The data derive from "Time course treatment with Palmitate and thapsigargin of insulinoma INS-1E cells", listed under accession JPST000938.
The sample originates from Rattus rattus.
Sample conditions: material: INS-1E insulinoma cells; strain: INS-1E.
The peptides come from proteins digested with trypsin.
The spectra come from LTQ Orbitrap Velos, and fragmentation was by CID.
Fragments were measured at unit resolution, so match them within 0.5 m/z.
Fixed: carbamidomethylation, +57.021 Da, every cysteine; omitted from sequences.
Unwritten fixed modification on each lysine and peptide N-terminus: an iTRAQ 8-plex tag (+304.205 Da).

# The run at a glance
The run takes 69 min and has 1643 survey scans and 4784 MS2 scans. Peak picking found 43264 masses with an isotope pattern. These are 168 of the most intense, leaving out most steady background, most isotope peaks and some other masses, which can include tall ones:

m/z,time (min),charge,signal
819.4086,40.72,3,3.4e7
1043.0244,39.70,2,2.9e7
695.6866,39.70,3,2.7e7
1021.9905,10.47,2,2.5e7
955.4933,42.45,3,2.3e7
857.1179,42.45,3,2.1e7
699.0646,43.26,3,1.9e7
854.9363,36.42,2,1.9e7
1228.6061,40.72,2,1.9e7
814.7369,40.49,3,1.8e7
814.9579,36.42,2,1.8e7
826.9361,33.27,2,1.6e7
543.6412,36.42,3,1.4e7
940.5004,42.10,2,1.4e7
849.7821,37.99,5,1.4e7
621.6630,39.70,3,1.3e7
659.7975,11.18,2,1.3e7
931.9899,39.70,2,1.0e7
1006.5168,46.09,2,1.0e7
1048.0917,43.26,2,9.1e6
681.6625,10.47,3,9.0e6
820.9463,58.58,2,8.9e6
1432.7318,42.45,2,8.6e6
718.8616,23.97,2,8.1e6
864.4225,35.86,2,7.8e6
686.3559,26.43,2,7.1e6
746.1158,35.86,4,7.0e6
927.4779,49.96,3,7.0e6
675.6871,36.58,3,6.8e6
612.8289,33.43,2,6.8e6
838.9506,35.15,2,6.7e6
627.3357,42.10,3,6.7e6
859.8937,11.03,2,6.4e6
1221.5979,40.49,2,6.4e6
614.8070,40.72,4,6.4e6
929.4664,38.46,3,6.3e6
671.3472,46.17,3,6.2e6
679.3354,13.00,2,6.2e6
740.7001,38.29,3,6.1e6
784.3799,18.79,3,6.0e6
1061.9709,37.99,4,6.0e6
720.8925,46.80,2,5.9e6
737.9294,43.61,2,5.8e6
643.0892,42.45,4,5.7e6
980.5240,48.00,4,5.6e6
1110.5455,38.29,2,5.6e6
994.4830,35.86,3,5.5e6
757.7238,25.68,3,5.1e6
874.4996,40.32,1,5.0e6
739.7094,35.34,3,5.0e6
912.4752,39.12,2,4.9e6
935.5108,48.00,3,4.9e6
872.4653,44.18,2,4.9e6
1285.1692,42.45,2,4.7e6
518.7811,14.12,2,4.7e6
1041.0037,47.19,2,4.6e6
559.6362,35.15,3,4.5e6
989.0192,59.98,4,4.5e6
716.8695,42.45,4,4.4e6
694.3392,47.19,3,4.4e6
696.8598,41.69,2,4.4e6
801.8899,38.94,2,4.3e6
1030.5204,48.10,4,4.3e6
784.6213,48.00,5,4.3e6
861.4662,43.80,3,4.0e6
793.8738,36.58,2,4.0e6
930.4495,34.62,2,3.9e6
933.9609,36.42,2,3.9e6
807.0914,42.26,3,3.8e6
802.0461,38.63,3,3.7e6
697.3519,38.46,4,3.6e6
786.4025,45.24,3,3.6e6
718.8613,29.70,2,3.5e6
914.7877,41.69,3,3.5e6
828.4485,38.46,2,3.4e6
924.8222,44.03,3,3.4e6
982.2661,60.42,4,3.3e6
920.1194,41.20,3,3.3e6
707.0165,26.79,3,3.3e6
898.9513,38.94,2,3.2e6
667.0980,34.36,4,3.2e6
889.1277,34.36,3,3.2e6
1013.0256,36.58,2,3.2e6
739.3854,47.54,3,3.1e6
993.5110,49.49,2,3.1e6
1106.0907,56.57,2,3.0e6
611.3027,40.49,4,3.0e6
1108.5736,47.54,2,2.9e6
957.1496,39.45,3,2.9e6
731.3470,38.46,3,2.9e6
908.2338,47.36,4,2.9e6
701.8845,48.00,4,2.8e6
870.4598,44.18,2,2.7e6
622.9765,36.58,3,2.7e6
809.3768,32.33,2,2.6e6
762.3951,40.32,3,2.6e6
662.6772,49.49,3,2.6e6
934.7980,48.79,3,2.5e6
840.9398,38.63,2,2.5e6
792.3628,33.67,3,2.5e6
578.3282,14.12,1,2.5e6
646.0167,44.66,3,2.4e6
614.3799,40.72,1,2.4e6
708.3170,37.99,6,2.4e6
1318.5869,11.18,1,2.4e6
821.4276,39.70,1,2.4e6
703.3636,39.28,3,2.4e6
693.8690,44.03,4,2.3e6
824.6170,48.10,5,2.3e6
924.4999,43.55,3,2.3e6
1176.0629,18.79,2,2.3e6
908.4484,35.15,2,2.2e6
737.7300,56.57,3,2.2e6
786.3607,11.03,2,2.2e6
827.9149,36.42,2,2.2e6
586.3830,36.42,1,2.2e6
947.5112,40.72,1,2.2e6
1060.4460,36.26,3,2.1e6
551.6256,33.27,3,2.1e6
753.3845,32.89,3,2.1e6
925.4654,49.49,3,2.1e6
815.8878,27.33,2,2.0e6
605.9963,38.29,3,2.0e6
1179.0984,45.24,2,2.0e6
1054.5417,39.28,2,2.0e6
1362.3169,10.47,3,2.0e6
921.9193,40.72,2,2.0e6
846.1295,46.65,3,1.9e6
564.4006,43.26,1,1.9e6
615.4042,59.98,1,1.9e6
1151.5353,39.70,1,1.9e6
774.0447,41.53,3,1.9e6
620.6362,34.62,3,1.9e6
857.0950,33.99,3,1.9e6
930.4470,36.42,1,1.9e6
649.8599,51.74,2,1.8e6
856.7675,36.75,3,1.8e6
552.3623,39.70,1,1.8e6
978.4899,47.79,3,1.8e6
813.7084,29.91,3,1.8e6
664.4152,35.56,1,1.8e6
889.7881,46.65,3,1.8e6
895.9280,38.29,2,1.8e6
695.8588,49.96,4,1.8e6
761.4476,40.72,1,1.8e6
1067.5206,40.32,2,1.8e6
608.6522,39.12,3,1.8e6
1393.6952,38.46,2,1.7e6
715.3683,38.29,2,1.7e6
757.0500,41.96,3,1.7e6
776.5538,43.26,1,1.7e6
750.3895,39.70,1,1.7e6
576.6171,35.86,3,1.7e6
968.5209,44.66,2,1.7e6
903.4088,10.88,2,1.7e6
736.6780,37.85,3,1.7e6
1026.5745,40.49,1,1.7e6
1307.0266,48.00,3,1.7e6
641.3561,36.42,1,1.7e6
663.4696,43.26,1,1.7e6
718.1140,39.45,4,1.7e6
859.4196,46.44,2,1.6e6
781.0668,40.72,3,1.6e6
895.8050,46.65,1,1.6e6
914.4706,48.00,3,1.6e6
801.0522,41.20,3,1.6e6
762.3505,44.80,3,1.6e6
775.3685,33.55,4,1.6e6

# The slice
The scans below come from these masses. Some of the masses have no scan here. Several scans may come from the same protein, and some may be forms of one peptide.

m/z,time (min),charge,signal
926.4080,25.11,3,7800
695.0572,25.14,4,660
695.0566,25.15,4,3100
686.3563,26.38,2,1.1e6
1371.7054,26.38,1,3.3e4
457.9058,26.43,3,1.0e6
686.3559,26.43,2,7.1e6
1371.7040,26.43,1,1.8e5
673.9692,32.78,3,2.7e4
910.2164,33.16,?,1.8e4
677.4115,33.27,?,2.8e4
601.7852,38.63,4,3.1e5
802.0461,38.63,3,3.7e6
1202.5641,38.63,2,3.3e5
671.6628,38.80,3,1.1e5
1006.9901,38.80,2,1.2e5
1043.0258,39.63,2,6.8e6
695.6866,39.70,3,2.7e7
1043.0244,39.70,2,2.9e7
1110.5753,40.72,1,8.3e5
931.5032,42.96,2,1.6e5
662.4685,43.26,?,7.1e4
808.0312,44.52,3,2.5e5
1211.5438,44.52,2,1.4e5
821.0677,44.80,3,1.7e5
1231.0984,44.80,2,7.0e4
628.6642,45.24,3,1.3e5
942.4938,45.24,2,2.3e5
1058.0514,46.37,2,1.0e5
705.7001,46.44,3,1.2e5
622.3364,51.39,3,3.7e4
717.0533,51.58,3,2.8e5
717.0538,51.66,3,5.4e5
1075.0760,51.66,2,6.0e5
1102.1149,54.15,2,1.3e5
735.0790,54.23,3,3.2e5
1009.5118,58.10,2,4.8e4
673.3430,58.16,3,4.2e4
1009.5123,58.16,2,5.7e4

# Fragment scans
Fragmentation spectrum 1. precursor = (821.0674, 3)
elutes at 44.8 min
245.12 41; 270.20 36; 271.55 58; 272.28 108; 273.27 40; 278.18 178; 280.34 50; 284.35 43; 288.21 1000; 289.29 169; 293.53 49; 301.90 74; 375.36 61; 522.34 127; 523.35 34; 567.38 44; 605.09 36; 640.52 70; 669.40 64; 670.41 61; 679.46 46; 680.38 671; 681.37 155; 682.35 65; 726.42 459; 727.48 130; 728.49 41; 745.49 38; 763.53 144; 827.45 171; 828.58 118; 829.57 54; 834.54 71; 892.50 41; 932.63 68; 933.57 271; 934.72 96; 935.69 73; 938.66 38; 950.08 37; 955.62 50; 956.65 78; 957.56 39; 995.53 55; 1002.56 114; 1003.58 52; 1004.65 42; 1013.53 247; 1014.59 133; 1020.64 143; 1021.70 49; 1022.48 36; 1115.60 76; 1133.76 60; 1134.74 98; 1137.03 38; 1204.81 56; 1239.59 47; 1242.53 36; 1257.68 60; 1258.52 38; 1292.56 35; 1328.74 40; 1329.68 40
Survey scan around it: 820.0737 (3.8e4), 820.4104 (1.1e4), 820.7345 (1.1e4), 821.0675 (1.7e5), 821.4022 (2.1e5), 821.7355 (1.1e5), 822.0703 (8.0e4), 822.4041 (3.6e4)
Top hit: M(+15.99)DLPGVSIADEGETGM(+15.99)FSLR - 99%
Source protein: pre-rRNA 2'-O-ribose RNA methyltransferase FTSJ3 (Ftsj3, Q5RJT2, Rattus norvegicus)
Annotated peaks:
| m/z | ion |
|---|---|
| 288.21 | y2 |
| 375.36 | y3 |
| 522.34 | y4 |
| 523.35 | y4 isotope |
| 567.38 | b2 |
| 669.40 | y5 |
| 680.38 | b3 |
| 681.37 | b3 isotope |
| 726.42 | y6 |
| 727.48 | y6 isotope |
| 827.45 | y7 |
| 834.54 | b5 |
| 933.57 | b6 |
| 934.72 | b6 isotope |
| 956.65 | y8 |
| 957.56 | y8 isotope |
| 995.53 | y9-18 |
| 1002.56 | b7-18 |
| 1003.58 | b7-18 isotope |
| 1013.53 | y9 |
| 1014.59 | y9 isotope |
| 1020.64 | b7 |
| 1021.70 | b7 isotope |
| 1115.60 | b8-18 |
| 1133.76 | b8 |
| 1204.81 | b9 |
| 1239.59 | y11-18 |
| 1257.68 | y11 |
| 1258.52 | y11 isotope |
| 1328.74 | y12 |
| 1329.68 | y12 isotope |

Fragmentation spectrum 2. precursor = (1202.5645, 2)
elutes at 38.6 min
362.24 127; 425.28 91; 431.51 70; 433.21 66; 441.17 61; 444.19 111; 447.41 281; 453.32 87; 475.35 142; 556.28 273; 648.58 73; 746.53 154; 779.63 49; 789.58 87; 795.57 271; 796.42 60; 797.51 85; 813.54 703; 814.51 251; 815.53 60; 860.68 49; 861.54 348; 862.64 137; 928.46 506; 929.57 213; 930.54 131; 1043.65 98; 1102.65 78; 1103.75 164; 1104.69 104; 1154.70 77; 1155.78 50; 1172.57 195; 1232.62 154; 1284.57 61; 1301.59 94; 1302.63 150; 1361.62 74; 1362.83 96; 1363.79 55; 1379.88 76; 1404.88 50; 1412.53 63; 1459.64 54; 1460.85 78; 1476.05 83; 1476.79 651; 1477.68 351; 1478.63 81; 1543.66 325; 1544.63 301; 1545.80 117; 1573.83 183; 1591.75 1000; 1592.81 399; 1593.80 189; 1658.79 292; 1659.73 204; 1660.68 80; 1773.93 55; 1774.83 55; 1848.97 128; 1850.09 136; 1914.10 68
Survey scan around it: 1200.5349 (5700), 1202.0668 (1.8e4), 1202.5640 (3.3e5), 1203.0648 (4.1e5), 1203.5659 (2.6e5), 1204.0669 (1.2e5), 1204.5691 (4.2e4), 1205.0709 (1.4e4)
Top hit: GIRDDIEEEDDQEAYFR - 99%
Source protein: ATP-dependent RNA helicase DDX42 (Ddx42, A0A8I5ZLP6, Rattus norvegicus)
Annotated peaks:
| m/z | ion |
|---|---|
| 362.24 | b1 |
| 447.41 | a2 |
| 475.35 | b2 |
| 556.28 | y4 |
| 746.53 | b4 |
| 813.54 | y6 |
| 814.51 | y6 isotope |
| 860.68 | b12^2 |
| 861.54 | b5 |
| 862.64 | b5 isotope |
| 928.46 | y7 |
| 929.57 | y7 isotope |
| 1043.65 | y8 |
| 1103.75 | b7 |
| 1104.69 | b7 isotope |
| 1172.57 | y9 |
| 1232.62 | b8 |
| 1284.57 | y10-17 |
| 1301.59 | y10 |
| 1361.62 | b9 |
| 1412.53 | y11-18 |
| 1459.64 | b10-17 |
| 1476.79 | b10 |
| 1477.68 | b10 isotope |
| 1543.66 | y12 |
| 1544.63 | y12 isotope |
| 1573.83 | b11-18 |
| 1591.75 | b11 |
| 1592.81 | b11 isotope |
| 1658.79 | y13 |
| 1659.73 | y13 isotope |
| 1773.93 | y14 |
| 1774.83 | y14 isotope |
| 1848.97 | b13 |
| 1850.09 | b13 isotope |

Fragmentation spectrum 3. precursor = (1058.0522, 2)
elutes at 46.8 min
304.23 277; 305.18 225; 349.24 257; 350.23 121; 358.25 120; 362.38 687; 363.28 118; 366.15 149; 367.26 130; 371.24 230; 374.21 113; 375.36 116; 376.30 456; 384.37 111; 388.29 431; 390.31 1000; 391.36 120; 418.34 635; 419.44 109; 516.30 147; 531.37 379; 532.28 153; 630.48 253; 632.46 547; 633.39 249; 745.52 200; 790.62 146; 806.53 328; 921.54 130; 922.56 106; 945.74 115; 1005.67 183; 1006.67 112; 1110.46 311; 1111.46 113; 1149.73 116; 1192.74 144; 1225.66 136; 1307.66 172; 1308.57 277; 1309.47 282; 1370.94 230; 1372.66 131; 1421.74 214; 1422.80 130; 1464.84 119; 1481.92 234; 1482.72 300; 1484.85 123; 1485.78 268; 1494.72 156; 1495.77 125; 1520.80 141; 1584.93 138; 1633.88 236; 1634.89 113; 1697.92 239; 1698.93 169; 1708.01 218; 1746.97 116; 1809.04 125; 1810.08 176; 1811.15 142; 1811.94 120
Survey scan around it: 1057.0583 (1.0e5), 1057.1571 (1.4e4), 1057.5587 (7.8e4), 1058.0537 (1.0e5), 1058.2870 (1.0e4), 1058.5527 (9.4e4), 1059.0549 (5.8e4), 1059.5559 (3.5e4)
Top hit: IIVIM(+15.99)DSYDNDLVER - 99%
Source protein: Long-chain-fatty-acid--CoA ligase 1 (Acsl1, P18163, Rattus norvegicus)
Annotated peaks:
| m/z | ion |
|---|---|
| 304.23 | y2 |
| 390.31 | a1 |
| 418.34 | b1 |
| 419.44 | b1 isotope |
| 516.30 | y4 |
| 531.37 | b2 |
| 532.28 | b2 isotope |
| 630.48 | b3 |
| 745.52 | y6 |
| 1005.67 | b6 |
| 1006.67 | b6 isotope |
| 1110.46 | y9 |
| 1111.46 | y9 isotope |
| 1225.66 | y10 |
| 1370.94 | b9 |
| 1372.66 | y11 |
| 1484.85 | b10 |
| 1485.78 | y12 |
| 1584.93 | y13 |
| 1697.92 | y14 |
| 1698.93 | y14 isotope |

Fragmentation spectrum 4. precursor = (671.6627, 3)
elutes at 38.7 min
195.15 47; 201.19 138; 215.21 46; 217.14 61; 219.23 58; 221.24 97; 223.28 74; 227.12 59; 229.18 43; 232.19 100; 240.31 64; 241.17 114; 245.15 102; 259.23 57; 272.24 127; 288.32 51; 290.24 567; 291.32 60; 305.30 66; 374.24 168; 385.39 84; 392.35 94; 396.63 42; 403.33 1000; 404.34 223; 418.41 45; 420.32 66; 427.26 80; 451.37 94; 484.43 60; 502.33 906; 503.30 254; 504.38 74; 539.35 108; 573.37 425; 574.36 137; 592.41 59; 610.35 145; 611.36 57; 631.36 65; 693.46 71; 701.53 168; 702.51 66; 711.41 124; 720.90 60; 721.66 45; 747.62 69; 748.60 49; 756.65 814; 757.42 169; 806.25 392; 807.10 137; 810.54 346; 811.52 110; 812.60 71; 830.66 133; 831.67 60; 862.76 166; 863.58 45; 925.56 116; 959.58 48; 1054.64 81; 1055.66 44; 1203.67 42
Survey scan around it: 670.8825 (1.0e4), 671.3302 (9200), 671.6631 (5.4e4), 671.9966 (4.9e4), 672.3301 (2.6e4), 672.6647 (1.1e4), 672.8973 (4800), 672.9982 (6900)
Top hit: SM(+15.99)ATVDEEEQAVLDR - 99%
Source protein: NudC domain containing 3 (Nudcd3, A0A8I6A4I4, Rattus norvegicus)
Annotated peaks:
| m/z | ion |
|---|---|
| 272.24 | y2-18 |
| 290.24 | y2 |
| 385.39 | y3-18 |
| 392.35 | b1 |
| 403.33 | y3 |
| 404.34 | y3 isotope |
| 484.43 | y4-18 |
| 502.33 | y4 |
| 503.30 | y4 isotope |
| 539.35 | b2 |
| 573.37 | y5 |
| 574.36 | y5 isotope |
| 610.35 | b3 |
| 611.36 | b3 isotope |
| 701.53 | y6 |
| 711.41 | b4 |
| 720.90 | b10^2 |
| 747.62 | b11-18^2 |
| 756.65 | b11^2 |
| 806.25 | b12^2 |
| 810.54 | b5 |
| 830.66 | y7 |
| 831.67 | y7 isotope |
| 862.76 | b13^2 |
| 925.56 | b6 |
| 959.58 | y8 |
| 1054.64 | b7 |
| 1055.66 | b7 isotope |
| 1203.67 | y10 |

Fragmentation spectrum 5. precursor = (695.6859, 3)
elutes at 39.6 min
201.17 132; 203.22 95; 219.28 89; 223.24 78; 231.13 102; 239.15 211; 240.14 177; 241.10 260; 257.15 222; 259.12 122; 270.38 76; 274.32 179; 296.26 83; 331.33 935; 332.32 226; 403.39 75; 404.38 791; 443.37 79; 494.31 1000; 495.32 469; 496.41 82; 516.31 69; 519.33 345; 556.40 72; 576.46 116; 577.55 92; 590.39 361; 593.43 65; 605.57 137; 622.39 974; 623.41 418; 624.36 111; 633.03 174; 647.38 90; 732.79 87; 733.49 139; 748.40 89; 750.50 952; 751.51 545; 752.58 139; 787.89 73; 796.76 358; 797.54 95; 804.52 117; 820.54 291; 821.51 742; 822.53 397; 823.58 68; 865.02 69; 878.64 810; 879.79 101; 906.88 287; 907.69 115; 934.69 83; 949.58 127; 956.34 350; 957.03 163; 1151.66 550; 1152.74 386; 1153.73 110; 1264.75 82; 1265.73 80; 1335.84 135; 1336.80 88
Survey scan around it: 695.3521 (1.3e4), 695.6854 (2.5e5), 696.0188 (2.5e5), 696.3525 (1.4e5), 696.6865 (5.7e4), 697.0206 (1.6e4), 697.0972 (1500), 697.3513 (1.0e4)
Top hit: VDATEESDLAQQYGVR - 99%
Source protein: Protein disulfide-isomerase (P4hb, P04785, Rattus norvegicus)
Annotated peaks:
| m/z | ion |
|---|---|
| 257.15 | y2-17 |
| 274.32 | y2 |
| 331.33 | y3 |
| 404.38 | b1 |
| 494.31 | y4 |
| 516.31 | y9-18^2 |
| 519.33 | b2 |
| 576.46 | b8^2 |
| 590.39 | b3 |
| 622.39 | y5 |
| 623.41 | y5 isotope |
| 633.03 | b9^2 |
| 732.79 | b11^2 |
| 733.49 | y6-17 |
| 748.40 | y13^2 |
| 750.50 | y6 |
| 751.51 | y6 isotope |
| 796.76 | b12^2 |
| 804.52 | y7-17 |
| 820.54 | b5 |
| 821.51 | y7 |
| 822.53 | y7 isotope |
| 906.88 | b14^2 |
| 934.69 | y8 |
| 949.58 | b6 |
| 956.34 | b15^2 |
| 1151.66 | b8 |
| 1152.74 | b8 isotope |
| 1264.75 | b9 |
| 1265.73 | y11 |
| 1335.84 | b10 |
| 1336.80 | b10 isotope |

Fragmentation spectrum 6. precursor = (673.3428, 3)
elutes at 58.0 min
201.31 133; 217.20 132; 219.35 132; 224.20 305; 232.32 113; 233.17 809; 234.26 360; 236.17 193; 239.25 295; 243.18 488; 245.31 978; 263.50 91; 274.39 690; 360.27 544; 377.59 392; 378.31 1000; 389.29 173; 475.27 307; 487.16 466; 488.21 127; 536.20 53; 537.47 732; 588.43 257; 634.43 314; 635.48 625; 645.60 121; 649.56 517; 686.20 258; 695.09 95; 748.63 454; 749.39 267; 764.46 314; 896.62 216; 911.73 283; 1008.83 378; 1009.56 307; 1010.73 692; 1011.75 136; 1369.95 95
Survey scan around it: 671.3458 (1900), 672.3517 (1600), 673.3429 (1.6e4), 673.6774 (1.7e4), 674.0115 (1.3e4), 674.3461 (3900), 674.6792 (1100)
Top hit: NSELFDPFDLFDVR - 99%
Source protein: Vav guanine nucleotide exchange factor 2 (Vav2, A0ABK0LN59, Rattus norvegicus)
Annotated peaks:
| m/z | ion |
|---|---|
| 274.39 | y2 |
| 389.29 | y3 |
| 635.48 | b3 |
| 649.56 | y5 |
| 748.63 | b4 |
| 764.46 | y6 |
| 911.73 | y7 |
| 1008.83 | y8 |
| 1010.73 | b6 |
| 1011.75 | b6 isotope |
| 1369.95 | b9 |

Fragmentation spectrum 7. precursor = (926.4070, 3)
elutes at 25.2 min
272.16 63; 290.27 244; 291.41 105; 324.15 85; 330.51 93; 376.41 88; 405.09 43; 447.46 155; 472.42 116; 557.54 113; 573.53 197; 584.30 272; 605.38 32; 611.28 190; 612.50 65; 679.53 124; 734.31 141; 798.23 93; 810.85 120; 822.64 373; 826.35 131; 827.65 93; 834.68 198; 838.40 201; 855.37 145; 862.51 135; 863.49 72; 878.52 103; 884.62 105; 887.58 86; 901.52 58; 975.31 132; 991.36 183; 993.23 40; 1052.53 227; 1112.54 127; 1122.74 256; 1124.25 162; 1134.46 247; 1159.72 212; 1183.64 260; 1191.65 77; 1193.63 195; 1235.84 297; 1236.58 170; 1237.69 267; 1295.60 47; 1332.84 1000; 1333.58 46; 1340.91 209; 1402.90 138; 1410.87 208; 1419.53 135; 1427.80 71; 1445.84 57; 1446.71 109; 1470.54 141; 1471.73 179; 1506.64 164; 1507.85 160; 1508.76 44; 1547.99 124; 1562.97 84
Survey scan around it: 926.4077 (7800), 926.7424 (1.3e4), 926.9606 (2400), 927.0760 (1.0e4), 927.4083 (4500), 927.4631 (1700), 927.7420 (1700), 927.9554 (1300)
Top hit: AVHCEGAELSSPDEQEEDAEDR - 99%
Source protein: Non-SMC condensin I complex, subunit G (Ncapg, D3ZD72, Rattus norvegicus)
Annotated peaks:
| m/z | ion |
|---|---|
| 272.16 | y2-18 |
| 290.27 | y2 |
| 376.41 | b1 |
| 447.46 | a2 |
| 472.42 | y4-18 |
| 605.38 | y5 |
| 734.31 | y6 |
| 901.52 | b5 |
| 991.36 | y8 |
| 1235.84 | b20-18^2 or y10 |
| 1332.84 | y11 |
| 1340.91 | b10-18 |
| 1419.53 | y12 |
| 1427.80 | b11-18 |
| 1445.84 | b11 |
| 1506.64 | y13 |

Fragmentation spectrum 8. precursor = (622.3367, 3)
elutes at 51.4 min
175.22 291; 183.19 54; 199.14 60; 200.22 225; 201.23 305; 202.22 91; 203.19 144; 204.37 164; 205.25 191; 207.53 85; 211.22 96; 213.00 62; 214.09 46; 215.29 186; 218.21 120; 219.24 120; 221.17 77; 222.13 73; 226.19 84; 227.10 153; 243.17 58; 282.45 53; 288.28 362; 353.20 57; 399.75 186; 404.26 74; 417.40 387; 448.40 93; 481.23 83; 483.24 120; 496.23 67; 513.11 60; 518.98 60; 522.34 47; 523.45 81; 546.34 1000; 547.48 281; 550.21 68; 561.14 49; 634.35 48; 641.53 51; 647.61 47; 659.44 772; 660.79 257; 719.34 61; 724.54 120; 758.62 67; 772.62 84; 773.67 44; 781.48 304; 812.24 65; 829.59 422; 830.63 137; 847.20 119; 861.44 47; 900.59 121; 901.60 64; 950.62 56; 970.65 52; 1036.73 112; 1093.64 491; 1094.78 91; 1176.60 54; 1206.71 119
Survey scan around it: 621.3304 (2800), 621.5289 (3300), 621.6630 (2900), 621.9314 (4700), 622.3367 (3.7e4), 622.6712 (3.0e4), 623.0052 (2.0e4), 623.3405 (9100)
Top hit: VDDM(+15.99)LAAGLLEELR - 99%
Source protein: tRNA dimethylallyltransferase (Trit1, D4A175, Rattus norvegicus)
Annotated peaks:
| m/z | ion |
|---|---|
| 175.22 | y1 |
| 288.28 | y2 |
| 404.26 | b1 |
| 417.40 | y3 |
| 518.98 | b7^2 |
| 546.34 | y4 |
| 634.35 | b3 |
| 641.53 | y5-18 |
| 659.44 | y5 |
| 660.79 | b10^2 |
| 772.62 | y6 |
| 773.67 | y6 isotope |
| 781.48 | b4 |
| 829.59 | y7 |
| 830.63 | y7 isotope |
| 900.59 | y8 |
| 901.60 | y8 isotope |
| 1036.73 | b7 |
| 1093.64 | b8 |
| 1094.78 | b8 isotope |
| 1206.71 | b9 |

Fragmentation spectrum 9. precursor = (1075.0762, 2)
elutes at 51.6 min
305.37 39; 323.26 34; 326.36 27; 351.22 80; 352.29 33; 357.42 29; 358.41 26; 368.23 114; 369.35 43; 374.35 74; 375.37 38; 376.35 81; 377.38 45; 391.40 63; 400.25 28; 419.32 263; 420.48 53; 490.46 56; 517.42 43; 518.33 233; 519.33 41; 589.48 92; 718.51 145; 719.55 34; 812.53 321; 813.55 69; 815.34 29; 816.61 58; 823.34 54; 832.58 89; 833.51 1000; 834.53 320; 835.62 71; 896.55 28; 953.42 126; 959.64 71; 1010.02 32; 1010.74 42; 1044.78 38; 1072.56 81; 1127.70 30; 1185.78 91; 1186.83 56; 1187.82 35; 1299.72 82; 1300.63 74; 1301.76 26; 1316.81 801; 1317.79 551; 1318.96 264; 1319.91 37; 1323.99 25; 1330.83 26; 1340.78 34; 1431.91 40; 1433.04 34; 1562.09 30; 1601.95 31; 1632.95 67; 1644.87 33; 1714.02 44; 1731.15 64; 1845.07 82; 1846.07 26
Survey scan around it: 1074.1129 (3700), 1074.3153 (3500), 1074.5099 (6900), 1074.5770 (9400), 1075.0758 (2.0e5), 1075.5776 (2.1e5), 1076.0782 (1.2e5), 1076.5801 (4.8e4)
Top hit: NVAEDPNRESLDFLLL - 99%
Source protein: Islet amyloid polypeptide (Iapp, P12969, Rattus norvegicus)
Annotated peaks:
| m/z | ion |
|---|---|
| 391.40 | a1 |
| 419.32 | b1 |
| 420.48 | b1 isotope |
| 490.46 | a2 |
| 518.33 | b2 |
| 519.33 | b2 isotope |
| 589.48 | b3 |
| 718.51 | b4 |
| 719.55 | b4 isotope |
| 815.34 | b5-18 |
| 833.51 | b5 |
| 834.53 | b5 isotope |
| 896.55 | b13^2 |
| 953.42 | b14^2 |
| 1299.72 | y11-17 |
| 1300.63 | y11-17 isotope |
| 1316.81 | y11 |
| 1317.79 | y11 isotope |
| 1431.91 | y12 |
| 1433.04 | y12 isotope |
| 1644.87 | b12 |
| 1714.02 | y15-17 |

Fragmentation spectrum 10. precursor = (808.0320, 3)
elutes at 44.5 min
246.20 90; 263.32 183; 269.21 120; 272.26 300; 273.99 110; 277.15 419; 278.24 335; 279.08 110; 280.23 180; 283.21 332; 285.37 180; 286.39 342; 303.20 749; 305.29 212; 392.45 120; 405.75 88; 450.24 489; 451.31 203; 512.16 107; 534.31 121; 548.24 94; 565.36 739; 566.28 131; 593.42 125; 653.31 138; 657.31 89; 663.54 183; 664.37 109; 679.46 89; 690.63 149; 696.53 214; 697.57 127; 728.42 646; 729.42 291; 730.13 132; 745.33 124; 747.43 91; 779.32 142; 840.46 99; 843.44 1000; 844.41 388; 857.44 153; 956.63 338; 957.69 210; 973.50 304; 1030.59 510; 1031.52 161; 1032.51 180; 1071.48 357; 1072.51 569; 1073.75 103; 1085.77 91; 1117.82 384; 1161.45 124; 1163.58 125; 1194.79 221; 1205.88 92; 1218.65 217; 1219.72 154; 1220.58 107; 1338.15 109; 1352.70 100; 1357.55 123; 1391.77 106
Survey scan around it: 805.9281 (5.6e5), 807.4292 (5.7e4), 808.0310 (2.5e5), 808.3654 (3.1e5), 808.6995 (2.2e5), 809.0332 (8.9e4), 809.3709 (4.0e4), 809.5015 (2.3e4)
Top hit: SAAEM(+15.99)YGSSFDLDYDFQR - 99%
Source protein: Heterogeneous nuclear ribonucleoprotein C (Hnrnpc, G3V9R8, Rattus norvegicus)
Annotated peaks:
| m/z | ion |
|---|---|
| 283.21 | y4^2 |
| 303.20 | y2 |
| 392.45 | b1 |
| 450.24 | y3 |
| 451.31 | y3 isotope |
| 534.31 | b3 |
| 565.36 | y4 |
| 566.28 | y4 isotope |
| 653.31 | y10^2 |
| 663.54 | b4 |
| 728.42 | y5 |
| 729.42 | y5 isotope |
| 843.44 | y6 |
| 844.41 | y6 isotope |
| 956.63 | y7 |
| 957.69 | y7 isotope |
| 973.50 | b6 |
| 1030.59 | b7 |
| 1031.52 | b7 isotope |
| 1071.48 | y8 |
| 1218.65 | y9 |
| 1219.72 | y9 isotope |

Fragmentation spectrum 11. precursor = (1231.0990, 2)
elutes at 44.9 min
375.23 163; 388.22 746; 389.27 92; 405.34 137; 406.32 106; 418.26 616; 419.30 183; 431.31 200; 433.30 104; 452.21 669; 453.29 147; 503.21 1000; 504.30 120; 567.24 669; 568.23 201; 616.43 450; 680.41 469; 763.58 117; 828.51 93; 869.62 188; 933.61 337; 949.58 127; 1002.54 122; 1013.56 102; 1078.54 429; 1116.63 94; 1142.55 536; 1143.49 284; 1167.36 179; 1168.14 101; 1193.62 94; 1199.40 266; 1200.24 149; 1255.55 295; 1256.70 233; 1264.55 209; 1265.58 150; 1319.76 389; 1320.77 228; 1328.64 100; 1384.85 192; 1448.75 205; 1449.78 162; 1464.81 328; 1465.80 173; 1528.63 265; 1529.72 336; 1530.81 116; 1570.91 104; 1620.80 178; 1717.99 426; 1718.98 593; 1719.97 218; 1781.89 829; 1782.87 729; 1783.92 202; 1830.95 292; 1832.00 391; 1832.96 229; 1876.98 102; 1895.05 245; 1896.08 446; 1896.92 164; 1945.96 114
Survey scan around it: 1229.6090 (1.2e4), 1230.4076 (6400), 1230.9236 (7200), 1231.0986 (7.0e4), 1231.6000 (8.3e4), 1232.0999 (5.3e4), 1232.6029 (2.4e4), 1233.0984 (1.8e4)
Same neutral mass as scan 1, in a different charge state and at about the same time. Recurring here: scan 1's b2, b3, b6, y3, y9 and y12.
Top hit: M(+15.99)DLPGVSIADEGETGM(+15.99)FSLR - 90%
Source protein: pre-rRNA 2'-O-ribose RNA methyltransferase FTSJ3 (Ftsj3, Q5RJT2, Rattus norvegicus)
Annotated peaks:
| m/z | ion |
|---|---|
| 375.23 | y3 |
| 452.21 | b1 |
| 453.29 | b1 isotope |
| 567.24 | b2 |
| 568.23 | b2 isotope |
| 680.41 | b3 |
| 933.61 | b6 |
| 1002.54 | b7-18 |
| 1013.56 | y9 |
| 1142.55 | y10 |
| 1143.49 | y10 isotope |
| 1319.76 | b10 |
| 1320.77 | b10 isotope |
| 1328.64 | y12 |
| 1448.75 | b11 |
| 1449.78 | b11 isotope |
| 1528.63 | y14 |
| 1717.99 | b14-18 |
| 1781.89 | y17 |
| 1782.87 | y17 isotope |
| 1876.98 | y18-18 |
| 1895.05 | y18 |

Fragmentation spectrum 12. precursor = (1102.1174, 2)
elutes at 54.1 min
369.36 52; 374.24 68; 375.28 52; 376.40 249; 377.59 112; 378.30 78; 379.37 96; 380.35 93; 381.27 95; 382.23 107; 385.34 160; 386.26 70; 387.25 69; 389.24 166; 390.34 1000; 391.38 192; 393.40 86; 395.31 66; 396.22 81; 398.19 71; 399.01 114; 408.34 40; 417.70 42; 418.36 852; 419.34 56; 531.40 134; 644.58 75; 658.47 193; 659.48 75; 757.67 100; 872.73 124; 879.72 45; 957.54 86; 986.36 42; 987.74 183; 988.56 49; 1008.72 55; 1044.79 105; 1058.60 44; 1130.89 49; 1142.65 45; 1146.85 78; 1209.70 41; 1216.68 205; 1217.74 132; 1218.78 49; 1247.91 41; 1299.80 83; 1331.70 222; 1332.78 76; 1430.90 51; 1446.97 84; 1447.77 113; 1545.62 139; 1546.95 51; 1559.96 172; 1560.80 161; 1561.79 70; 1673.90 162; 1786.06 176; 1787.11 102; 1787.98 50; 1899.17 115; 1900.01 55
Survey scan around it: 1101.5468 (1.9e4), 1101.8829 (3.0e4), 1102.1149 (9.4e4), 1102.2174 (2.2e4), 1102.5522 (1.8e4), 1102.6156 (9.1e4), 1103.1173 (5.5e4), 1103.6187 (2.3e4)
Top hit: LLILDDATSALDAGNQLR - 99%
Source protein: Antigen peptide transporter 1 (Tap1, P36370, Rattus norvegicus)
Annotated peaks:
| m/z | ion |
|---|---|
| 390.34 | a1 |
| 398.19 | y3-18 |
| 418.36 | b1 |
| 419.34 | b1 isotope |
| 531.40 | b2 |
| 644.58 | b3 |
| 658.47 | y6 |
| 659.48 | y6 isotope |
| 757.67 | b4 |
| 872.73 | b5 |
| 957.54 | y9 |
| 987.74 | b6 |
| 988.56 | b6 isotope |
| 1044.79 | y10 |
| 1058.60 | b7 |
| 1216.68 | y12 |
| 1217.74 | y12 isotope |
| 1299.80 | b10-18 |
| 1331.70 | y13 |
| 1332.78 | y13 isotope |
| 1430.90 | b11 |
| 1446.97 | y14 |
| 1559.96 | y15 |
| 1560.80 | y15 isotope |
| 1673.90 | b14 |
| 1786.06 | y17 |
| 1787.11 | y17 isotope |
| 1899.17 | b16-17 |
| 1900.01 | b16-17 isotope |

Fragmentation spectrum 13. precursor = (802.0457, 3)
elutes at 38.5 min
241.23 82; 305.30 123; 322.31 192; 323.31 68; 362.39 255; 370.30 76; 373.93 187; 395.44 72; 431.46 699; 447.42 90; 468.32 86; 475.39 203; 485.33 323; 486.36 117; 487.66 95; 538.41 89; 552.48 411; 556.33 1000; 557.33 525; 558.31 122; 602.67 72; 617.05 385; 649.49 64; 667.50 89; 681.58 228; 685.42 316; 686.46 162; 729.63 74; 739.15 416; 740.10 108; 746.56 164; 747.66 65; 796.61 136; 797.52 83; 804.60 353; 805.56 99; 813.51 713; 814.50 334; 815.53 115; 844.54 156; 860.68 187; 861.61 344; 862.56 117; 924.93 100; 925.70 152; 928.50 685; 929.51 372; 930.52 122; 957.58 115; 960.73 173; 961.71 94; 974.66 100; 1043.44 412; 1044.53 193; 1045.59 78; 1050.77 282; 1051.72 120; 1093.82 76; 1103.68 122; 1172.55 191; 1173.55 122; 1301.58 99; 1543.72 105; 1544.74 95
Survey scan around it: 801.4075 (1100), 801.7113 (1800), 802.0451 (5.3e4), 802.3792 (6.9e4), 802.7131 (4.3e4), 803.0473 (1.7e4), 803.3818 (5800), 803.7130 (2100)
The same neutral mass as scan 2, in a different charge state and at about the same time. Shared peaks include that scan's b12^2, y4, y6, y7, y8, y9, y10 and y12.
Top hit: GIRDDIEEEDDQEAYFR - 99%
Source protein: ATP-dependent RNA helicase DDX42 (Ddx42, A0A8I5ZLP6, Rattus norvegicus)
Annotated peaks:
| m/z | ion |
|---|---|
| 305.30 | y2-17 |
| 322.31 | y2 |
| 362.39 | b1 |
| 373.93 | b4^2 |
| 431.46 | b5^2 |
| 447.42 | a2 |
| 468.32 | y3-17 |
| 475.39 | b2 |
| 485.33 | y3 |
| 486.36 | y3 isotope |
| 538.41 | y4-18 |
| 552.48 | b7^2 |
| 556.33 | y4 |
| 617.05 | b8^2 |
| 681.58 | b9^2 |
| 685.42 | y5 |
| 686.46 | y5 isotope |
| 729.63 | b4-17 |
| 739.15 | b10^2 |
| 746.56 | b4 |
| 747.66 | b4 isotope |
| 796.61 | b11^2 |
| 813.51 | y6 |
| 814.50 | y6 isotope |
| 844.54 | b5-17 |
| 860.68 | b12^2 |
| 861.61 | b5 |
| 862.56 | b5 isotope |
| 924.93 | b13^2 |
| 928.50 | y7 |
| 929.51 | y7 isotope |
| 957.58 | b6-17 |
| 960.73 | b14^2 |
| 974.66 | b6 |
| 1043.44 | y8 |
| 1044.53 | y8 isotope |
| 1103.68 | b7 |
| 1172.55 | y9 |
| 1173.55 | y9 isotope |
| 1301.58 | y10 |
| 1543.72 | y12 |
| 1544.74 | y12 isotope |

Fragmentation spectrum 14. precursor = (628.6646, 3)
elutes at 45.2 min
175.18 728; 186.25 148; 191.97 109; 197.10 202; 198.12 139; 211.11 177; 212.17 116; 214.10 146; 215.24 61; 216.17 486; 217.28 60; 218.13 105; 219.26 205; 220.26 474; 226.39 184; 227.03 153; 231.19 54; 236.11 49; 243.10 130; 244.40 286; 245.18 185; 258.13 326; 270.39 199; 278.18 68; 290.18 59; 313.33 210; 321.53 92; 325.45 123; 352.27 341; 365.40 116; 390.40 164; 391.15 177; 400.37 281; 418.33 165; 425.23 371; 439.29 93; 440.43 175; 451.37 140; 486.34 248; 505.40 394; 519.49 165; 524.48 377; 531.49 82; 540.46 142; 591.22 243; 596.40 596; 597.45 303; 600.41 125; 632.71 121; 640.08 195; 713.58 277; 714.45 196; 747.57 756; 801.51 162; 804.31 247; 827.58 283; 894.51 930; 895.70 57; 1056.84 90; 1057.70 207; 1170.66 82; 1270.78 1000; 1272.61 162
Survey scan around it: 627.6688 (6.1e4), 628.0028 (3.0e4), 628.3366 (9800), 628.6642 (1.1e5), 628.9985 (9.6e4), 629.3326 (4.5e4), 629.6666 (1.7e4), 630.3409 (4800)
Top hit: DVLDFYNVPVQDR - 99%
Source protein: Large ribosomal subunit protein mL50 (ENSRNOG00000068816, A0A8I6AF38, Rattus norvegicus)
Annotated peaks:
| m/z | ion |
|---|---|
| 175.18 | y1 |
| 290.18 | y2 |
| 400.37 | y3-18 |
| 418.33 | y3 |
| 519.49 | b2 |
| 596.40 | y5-18 |
| 597.45 | y5-18 isotope |
| 713.58 | y6 |
| 747.57 | b4 |
| 827.58 | y7 |
| 894.51 | b5 |
| 895.70 | b5 isotope |
| 1057.70 | b6 |
| 1270.78 | b8 |

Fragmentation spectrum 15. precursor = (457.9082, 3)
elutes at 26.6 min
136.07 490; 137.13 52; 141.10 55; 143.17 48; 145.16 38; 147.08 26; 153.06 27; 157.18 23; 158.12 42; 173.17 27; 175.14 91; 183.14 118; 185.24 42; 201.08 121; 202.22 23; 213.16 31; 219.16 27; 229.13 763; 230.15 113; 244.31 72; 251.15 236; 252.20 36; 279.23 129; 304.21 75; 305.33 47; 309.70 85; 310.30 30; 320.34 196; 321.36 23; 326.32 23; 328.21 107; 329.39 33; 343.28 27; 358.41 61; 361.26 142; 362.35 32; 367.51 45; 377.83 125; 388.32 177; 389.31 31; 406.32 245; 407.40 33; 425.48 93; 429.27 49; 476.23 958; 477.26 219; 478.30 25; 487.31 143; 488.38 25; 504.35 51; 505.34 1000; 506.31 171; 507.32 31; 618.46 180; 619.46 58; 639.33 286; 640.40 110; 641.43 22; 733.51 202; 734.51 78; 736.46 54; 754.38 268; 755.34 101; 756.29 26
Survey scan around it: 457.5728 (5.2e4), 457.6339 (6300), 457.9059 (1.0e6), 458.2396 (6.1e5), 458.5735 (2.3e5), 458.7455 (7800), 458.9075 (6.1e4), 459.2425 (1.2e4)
Top hit: TVIDYN(+0.98)GER - 99%
Source protein: Protein disulfide-isomerase (P4hb, P04785, Rattus norvegicus)
Annotated peaks:
| m/z | ion |
|---|---|
| 136.07 | immonium Y |
| 157.18 | y1-18 |
| 158.12 | y1-17 |
| 175.14 | y1 |
| 304.21 | y2 |
| 320.34 | y5^2 |
| 361.26 | y3 |
| 362.35 | y3 isotope |
| 377.83 | y6^2 |
| 406.32 | b1 |
| 407.40 | b1 isotope |
| 425.48 | y7-18^2 |
| 476.23 | y4 |
| 477.26 | y4 isotope |
| 487.31 | b2-18 |
| 488.38 | b2-18 isotope |
| 505.34 | b2 |
| 618.46 | b3 |
| 619.46 | b3 isotope |
| 639.33 | y5 |
| 640.40 | y5 isotope |
| 733.51 | b4 |
| 734.51 | b4 isotope |
| 754.38 | y6 |
| 755.34 | y6 isotope |

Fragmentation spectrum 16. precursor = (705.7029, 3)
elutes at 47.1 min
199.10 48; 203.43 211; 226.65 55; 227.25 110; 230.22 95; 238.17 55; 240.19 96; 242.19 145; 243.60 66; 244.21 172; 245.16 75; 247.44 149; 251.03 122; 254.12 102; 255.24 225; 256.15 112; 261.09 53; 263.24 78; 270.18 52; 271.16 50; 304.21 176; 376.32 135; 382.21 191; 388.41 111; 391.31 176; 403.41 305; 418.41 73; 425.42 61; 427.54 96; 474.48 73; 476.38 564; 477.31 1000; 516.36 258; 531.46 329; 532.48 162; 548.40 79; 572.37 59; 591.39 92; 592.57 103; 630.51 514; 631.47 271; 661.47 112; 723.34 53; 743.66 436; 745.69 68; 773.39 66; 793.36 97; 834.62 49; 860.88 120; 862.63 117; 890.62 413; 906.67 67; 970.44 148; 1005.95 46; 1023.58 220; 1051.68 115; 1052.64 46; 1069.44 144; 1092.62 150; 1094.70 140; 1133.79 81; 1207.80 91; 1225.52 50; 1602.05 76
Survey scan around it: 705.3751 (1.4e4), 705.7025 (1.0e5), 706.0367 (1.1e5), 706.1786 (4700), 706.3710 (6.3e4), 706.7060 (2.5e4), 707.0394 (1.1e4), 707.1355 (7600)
Same neutral mass as scan 3, at another charge and at about the same time. Shared peaks include scan 3's b1, b2, b3, y2, y4 and y10.
Top hit: IIVIM(+15.99)DSYDNDLVER - 99%
Source protein: Long-chain-fatty-acid--CoA ligase 1 (Acsl1, P18163, Rattus norvegicus)
Annotated peaks:
| m/z | ion |
|---|---|
| 304.21 | y2 |
| 403.41 | y3 |
| 418.41 | b1 |
| 516.36 | y4 |
| 531.46 | b2 |
| 630.51 | b3 |
| 743.66 | b4 or y12^2 |
| 793.36 | y13^2 |
| 862.63 | a5 |
| 890.62 | b5 |
| 906.67 | b13^2 |
| 1023.58 | y8 |
| 1092.62 | b7 |
| 1225.52 | y10 |

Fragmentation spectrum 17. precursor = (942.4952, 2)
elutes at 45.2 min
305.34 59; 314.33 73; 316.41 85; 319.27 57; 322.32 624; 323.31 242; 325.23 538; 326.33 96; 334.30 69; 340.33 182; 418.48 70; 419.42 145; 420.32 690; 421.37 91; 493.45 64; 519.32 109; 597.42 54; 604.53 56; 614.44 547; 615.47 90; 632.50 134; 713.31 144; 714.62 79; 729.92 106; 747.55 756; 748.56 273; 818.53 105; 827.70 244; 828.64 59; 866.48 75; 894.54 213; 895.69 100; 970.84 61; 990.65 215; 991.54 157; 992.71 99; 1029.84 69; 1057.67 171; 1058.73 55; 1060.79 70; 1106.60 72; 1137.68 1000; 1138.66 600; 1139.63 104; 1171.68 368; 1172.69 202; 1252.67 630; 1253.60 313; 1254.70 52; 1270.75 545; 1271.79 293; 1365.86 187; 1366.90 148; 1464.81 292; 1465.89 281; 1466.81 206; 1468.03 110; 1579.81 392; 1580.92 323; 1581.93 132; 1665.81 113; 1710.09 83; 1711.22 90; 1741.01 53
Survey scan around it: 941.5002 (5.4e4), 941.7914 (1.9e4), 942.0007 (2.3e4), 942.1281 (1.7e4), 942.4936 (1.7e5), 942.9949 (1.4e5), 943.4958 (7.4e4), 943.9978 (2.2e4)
The same neutral mass as scan 14, in a different charge state and at about the same time. Shared peaks include scan 14's b2, b4, b5, b6, b8, y3 and y7.
Top hit: DVLDFYNVPVQDR - 99%
Source protein: Large ribosomal subunit protein mL50 (ENSRNOG00000068816, A0A8I6AF38, Rattus norvegicus)
Annotated peaks:
| m/z | ion |
|---|---|
| 418.48 | y3 |
| 420.32 | b1 |
| 421.37 | b1 isotope |
| 519.32 | b2 |
| 597.42 | y5-17 |
| 604.53 | a3 |
| 614.44 | y5 |
| 615.47 | y5 isotope |
| 632.50 | b3 |
| 747.55 | b4 |
| 748.56 | b4 isotope |
| 827.70 | y7 |
| 828.64 | y7 isotope |
| 866.48 | a5 |
| 894.54 | b5 |
| 895.69 | b5 isotope |
| 990.65 | y8 |
| 991.54 | y8 isotope |
| 1057.67 | b6 |
| 1058.73 | b6 isotope |
| 1137.68 | y9 |
| 1138.66 | y9 isotope |
| 1171.68 | b7 |
| 1172.69 | b7 isotope |
| 1252.67 | y10 |
| 1253.60 | y10 isotope |
| 1270.75 | b8 |
| 1271.79 | b8 isotope |
| 1365.86 | y11 |
| 1366.90 | y11 isotope |
| 1464.81 | y12 |
| 1465.89 | y12 isotope |
| 1710.09 | b12 |
| 1711.22 | b12 isotope |

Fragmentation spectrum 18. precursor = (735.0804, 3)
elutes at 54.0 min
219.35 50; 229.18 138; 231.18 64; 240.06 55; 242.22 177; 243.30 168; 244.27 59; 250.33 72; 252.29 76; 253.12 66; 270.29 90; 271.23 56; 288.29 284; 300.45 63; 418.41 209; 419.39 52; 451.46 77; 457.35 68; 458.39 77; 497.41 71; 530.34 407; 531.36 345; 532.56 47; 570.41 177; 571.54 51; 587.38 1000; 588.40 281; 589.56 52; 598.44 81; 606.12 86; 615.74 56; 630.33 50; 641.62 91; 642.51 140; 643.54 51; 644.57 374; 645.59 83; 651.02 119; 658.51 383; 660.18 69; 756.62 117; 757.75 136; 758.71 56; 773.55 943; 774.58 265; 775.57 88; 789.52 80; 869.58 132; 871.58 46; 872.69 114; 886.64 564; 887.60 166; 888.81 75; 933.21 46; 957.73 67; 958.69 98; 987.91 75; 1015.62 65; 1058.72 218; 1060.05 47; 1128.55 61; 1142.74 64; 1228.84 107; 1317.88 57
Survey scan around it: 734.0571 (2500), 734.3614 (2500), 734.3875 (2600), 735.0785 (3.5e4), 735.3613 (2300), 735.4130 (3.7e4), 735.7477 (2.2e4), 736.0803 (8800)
The same neutral mass as scan 12, in a different charge state and at about the same time. The peaks in common include that scan's b1, b3, b4, b5, b7, y6 and y9.
Top hit: LLILDDATSALDAGNQLR - 99%
Source protein: Antigen peptide transporter 1 (Tap1, P36370, Rattus norvegicus)
Annotated peaks:
| m/z | ion |
|---|---|
| 270.29 | y2-18 |
| 288.29 | y2 |
| 418.41 | b1 |
| 419.39 | b1 isotope |
| 530.34 | y4 |
| 570.41 | y5-17 |
| 571.54 | y5-17 isotope |
| 587.38 | y5 |
| 588.40 | y5 isotope |
| 644.57 | b3 |
| 645.59 | b3 isotope |
| 658.51 | y6 |
| 757.75 | b4 |
| 758.71 | b4 isotope |
| 773.55 | y7 or b12^2 |
| 869.58 | y8-17 |
| 872.69 | b5 |
| 886.64 | y8 |
| 887.60 | y8 isotope |
| 957.73 | y9 |
| 958.69 | b16^2 |
| 1058.72 | b7 |
| 1228.84 | b9-18 |
| 1317.88 | b10 |

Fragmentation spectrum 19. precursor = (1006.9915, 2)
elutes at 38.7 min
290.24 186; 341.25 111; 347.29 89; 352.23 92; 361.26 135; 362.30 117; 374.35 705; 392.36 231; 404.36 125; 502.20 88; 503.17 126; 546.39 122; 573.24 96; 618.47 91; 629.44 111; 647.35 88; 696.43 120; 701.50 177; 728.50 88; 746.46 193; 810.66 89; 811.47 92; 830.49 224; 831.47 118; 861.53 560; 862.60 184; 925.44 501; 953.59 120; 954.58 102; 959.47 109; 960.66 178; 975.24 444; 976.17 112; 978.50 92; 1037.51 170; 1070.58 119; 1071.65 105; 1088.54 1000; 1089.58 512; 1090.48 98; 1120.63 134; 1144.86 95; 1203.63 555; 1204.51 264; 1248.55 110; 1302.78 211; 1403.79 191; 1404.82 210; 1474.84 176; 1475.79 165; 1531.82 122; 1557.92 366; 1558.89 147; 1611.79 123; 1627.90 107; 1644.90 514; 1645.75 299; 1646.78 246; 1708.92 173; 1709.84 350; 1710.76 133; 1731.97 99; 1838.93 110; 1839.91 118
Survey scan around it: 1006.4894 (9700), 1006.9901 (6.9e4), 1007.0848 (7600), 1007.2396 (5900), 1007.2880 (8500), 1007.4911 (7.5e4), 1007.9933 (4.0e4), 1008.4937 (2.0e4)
The same neutral mass as scan 4, in a different charge state and at about the same time. Recurring here: scan 4's b1, b5, b6, y2, y6, y7, y8 and y10.
Top hit: SM(+15.99)ATVDEEEQAVLDR - 99%
Source protein: NudC domain containing 3 (Nudcd3, A0A8I6A4I4, Rattus norvegicus)
Annotated peaks:
| m/z | ion |
|---|---|
| 290.24 | y2 |
| 392.36 | b1 |
| 701.50 | y6 |
| 810.66 | b5 |
| 811.47 | y14^2 |
| 830.49 | y7 |
| 831.47 | y7 isotope |
| 925.44 | b6 |
| 959.47 | y8 |
| 1070.58 | y9-18 |
| 1088.54 | y9 |
| 1089.58 | y9 isotope |
| 1203.63 | y10 |
| 1204.51 | y10 isotope |
| 1302.78 | y11 |
| 1403.79 | y12 |
| 1404.82 | y12 isotope |
| 1474.84 | y13 |
| 1475.79 | y13 isotope |
| 1838.93 | b14 |
| 1839.91 | b14 isotope |

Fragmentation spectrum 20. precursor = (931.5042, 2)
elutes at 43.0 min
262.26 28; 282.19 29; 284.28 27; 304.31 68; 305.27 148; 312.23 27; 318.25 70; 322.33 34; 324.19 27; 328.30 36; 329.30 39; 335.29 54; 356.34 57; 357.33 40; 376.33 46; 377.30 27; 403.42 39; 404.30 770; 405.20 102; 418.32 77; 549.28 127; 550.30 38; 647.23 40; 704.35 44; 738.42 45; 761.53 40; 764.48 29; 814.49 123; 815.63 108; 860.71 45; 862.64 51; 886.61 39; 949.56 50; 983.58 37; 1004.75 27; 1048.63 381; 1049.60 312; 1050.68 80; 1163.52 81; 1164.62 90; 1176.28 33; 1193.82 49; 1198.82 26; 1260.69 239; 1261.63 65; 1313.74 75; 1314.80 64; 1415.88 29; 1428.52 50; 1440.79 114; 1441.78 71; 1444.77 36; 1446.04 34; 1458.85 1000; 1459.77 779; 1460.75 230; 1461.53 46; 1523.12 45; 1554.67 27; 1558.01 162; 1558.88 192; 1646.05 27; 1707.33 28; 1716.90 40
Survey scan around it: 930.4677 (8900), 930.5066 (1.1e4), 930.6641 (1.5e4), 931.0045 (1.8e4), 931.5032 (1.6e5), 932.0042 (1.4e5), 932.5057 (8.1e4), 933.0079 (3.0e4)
Top hit: VPTPN(+0.98)VSVVDLTCR - 99%
Source protein: Glyceraldehyde-3-phosphate dehydrogenase (Gapdh, P04797, Rattus norvegicus) (or a close relative)
Annotated peaks:
| m/z | ion |
|---|---|
| 335.29 | y2 |
| 376.33 | a1 |
| 404.30 | b1 |
| 405.20 | b1 isotope |
| 549.28 | y4 |
| 550.30 | y4 isotope |
| 647.23 | y5-17 |
| 814.49 | b5 |
| 949.56 | y8 |
| 983.58 | b7-17 |
| 1048.63 | y9 |
| 1049.60 | y9 isotope |
| 1163.52 | y10 |
| 1198.82 | b9 |
| 1260.69 | y11 |
| 1261.63 | y11 isotope |
| 1313.74 | b10 |
| 1314.80 | b10 isotope |
| 1440.79 | y13-18 |
| 1458.85 | y13 |
| 1459.77 | y13 isotope |

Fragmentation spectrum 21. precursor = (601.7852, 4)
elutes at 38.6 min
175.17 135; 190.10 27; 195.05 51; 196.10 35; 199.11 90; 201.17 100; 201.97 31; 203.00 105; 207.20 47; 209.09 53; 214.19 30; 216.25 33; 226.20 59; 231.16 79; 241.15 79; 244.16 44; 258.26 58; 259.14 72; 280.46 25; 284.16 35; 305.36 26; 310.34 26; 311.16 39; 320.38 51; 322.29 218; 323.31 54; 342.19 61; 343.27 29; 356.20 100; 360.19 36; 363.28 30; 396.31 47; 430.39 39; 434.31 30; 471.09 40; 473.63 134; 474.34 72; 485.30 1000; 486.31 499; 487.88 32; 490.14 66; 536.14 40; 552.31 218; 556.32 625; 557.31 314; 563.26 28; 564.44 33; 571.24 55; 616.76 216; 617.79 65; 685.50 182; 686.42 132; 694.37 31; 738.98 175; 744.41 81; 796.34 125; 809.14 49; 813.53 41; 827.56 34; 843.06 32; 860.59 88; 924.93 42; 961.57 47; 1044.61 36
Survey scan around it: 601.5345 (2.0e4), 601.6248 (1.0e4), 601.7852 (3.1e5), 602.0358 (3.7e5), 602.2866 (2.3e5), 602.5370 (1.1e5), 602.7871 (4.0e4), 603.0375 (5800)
The same neutral mass as scan 2, in a different charge state and at about the same time. The peaks in common include scan 2's b12^2, y4 and y6.
Top hit: GIRDDIEEEDDQEAYFR - 99%
Source protein: ATP-dependent RNA helicase DDX42 (Ddx42, A0A8I5ZLP6, Rattus norvegicus)
Annotated peaks:
| m/z | ion |
|---|---|
| 175.17 | y1 |
| 322.29 | y2 |
| 485.30 | y3 |
| 552.31 | b7^2 |
| 556.32 | y4 |
| 616.76 | b8^2 |
| 685.50 | y5 |
| 738.98 | b10^2 |
| 796.34 | b11^2 or y6-17 |
| 813.53 | y6 |
| 860.59 | b12^2 |
| 924.93 | b13^2 |

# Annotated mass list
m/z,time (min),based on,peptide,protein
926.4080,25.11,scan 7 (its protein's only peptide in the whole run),AVHCEGAELSSPDEQEEDAEDR,Ncapg (rests on one peptide)
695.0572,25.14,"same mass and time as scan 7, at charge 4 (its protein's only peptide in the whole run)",AVHCEGAELSSPDEQEEDAEDR,Ncapg (rests on one peptide)
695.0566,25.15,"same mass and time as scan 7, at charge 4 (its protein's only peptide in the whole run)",AVHCEGAELSSPDEQEEDAEDR,Ncapg (rests on one peptide)
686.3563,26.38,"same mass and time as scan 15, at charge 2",TVIDYN(+0.98)GER,P4hb
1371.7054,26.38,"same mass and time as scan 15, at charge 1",TVIDYN(+0.98)GER,P4hb
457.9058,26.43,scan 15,TVIDYN(+0.98)GER,P4hb
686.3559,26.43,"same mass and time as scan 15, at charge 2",TVIDYN(+0.98)GER,P4hb
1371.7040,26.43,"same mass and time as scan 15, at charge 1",TVIDYN(+0.98)GER,P4hb
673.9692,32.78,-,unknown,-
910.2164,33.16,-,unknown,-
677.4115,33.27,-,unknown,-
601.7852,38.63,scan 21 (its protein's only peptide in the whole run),GIRDDIEEEDDQEAYFR,Ddx42 (rests on one peptide)
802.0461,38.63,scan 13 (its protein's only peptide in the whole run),GIRDDIEEEDDQEAYFR,Ddx42 (rests on one peptide)
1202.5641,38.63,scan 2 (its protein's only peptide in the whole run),GIRDDIEEEDDQEAYFR,Ddx42 (rests on one peptide)
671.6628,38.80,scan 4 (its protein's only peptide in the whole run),SM(+15.99)ATVDEEEQAVLDR,Nudcd3 (rests on one peptide)
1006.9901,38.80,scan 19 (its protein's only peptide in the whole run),SM(+15.99)ATVDEEEQAVLDR,Nudcd3 (rests on one peptide)
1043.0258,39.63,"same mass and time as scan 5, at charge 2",VDATEESDLAQQYGVR,P4hb
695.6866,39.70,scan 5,VDATEESDLAQQYGVR,P4hb
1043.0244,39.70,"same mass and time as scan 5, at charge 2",VDATEESDLAQQYGVR,P4hb
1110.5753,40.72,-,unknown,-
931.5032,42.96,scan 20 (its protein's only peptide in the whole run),VPTPN(+0.98)VSVVDLTCR,Gapdh (or a close relative) (rests on one peptide)
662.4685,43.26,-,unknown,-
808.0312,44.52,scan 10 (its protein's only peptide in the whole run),SAAEM(+15.99)YGSSFDLDYDFQR,Hnrnpc (rests on one peptide)
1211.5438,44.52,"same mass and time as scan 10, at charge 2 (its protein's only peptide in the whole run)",SAAEM(+15.99)YGSSFDLDYDFQR,Hnrnpc (rests on one peptide)
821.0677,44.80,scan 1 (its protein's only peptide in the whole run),M(+15.99)DLPGVSIADEGETGM(+15.99)FSLR,Ftsj3 (rests on one peptide)
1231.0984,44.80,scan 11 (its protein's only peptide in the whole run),M(+15.99)DLPGVSIADEGETGM(+15.99)FSLR,Ftsj3 (rests on one peptide)
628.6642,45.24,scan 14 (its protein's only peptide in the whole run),DVLDFYNVPVQDR,Large ribosomal subunit protein mL50 (A0A8I6AF38) (rests on one peptide)
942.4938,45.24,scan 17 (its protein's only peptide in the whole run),DVLDFYNVPVQDR,Large ribosomal subunit protein mL50 (A0A8I6AF38) (rests on one peptide)
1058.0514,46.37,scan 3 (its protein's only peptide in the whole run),IIVIM(+15.99)DSYDNDLVER,Acsl1 (rests on one peptide)
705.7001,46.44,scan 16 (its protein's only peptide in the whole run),IIVIM(+15.99)DSYDNDLVER,Acsl1 (rests on one peptide)
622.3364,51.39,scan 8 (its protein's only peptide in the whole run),VDDM(+15.99)LAAGLLEELR,Trit1 (rests on one peptide)
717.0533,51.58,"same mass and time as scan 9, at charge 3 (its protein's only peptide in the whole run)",NVAEDPNRESLDFLLL,Iapp (rests on one peptide)
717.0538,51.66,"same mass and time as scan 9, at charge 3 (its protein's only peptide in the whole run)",NVAEDPNRESLDFLLL,Iapp (rests on one peptide)
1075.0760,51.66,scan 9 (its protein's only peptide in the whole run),NVAEDPNRESLDFLLL,Iapp (rests on one peptide)
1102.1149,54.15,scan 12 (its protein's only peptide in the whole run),LLILDDATSALDAGNQLR,Tap1 (rests on one peptide)
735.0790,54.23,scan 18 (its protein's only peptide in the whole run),LLILDDATSALDAGNQLR,Tap1 (rests on one peptide)
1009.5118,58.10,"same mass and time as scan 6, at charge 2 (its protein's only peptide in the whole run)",NSELFDPFDLFDVR,Vav2 (rests on one peptide)
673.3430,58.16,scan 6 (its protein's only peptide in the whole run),NSELFDPFDLFDVR,Vav2 (rests on one peptide)
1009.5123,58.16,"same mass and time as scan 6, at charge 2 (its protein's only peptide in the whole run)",NSELFDPFDLFDVR,Vav2 (rests on one peptide)

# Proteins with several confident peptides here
- Scans 5 and 15: 2 peptides of Protein disulfide-isomerase (P4hb, P04785, Rattus norvegicus). These scans cover residues 84-99 and 455-463 of its 509 residues.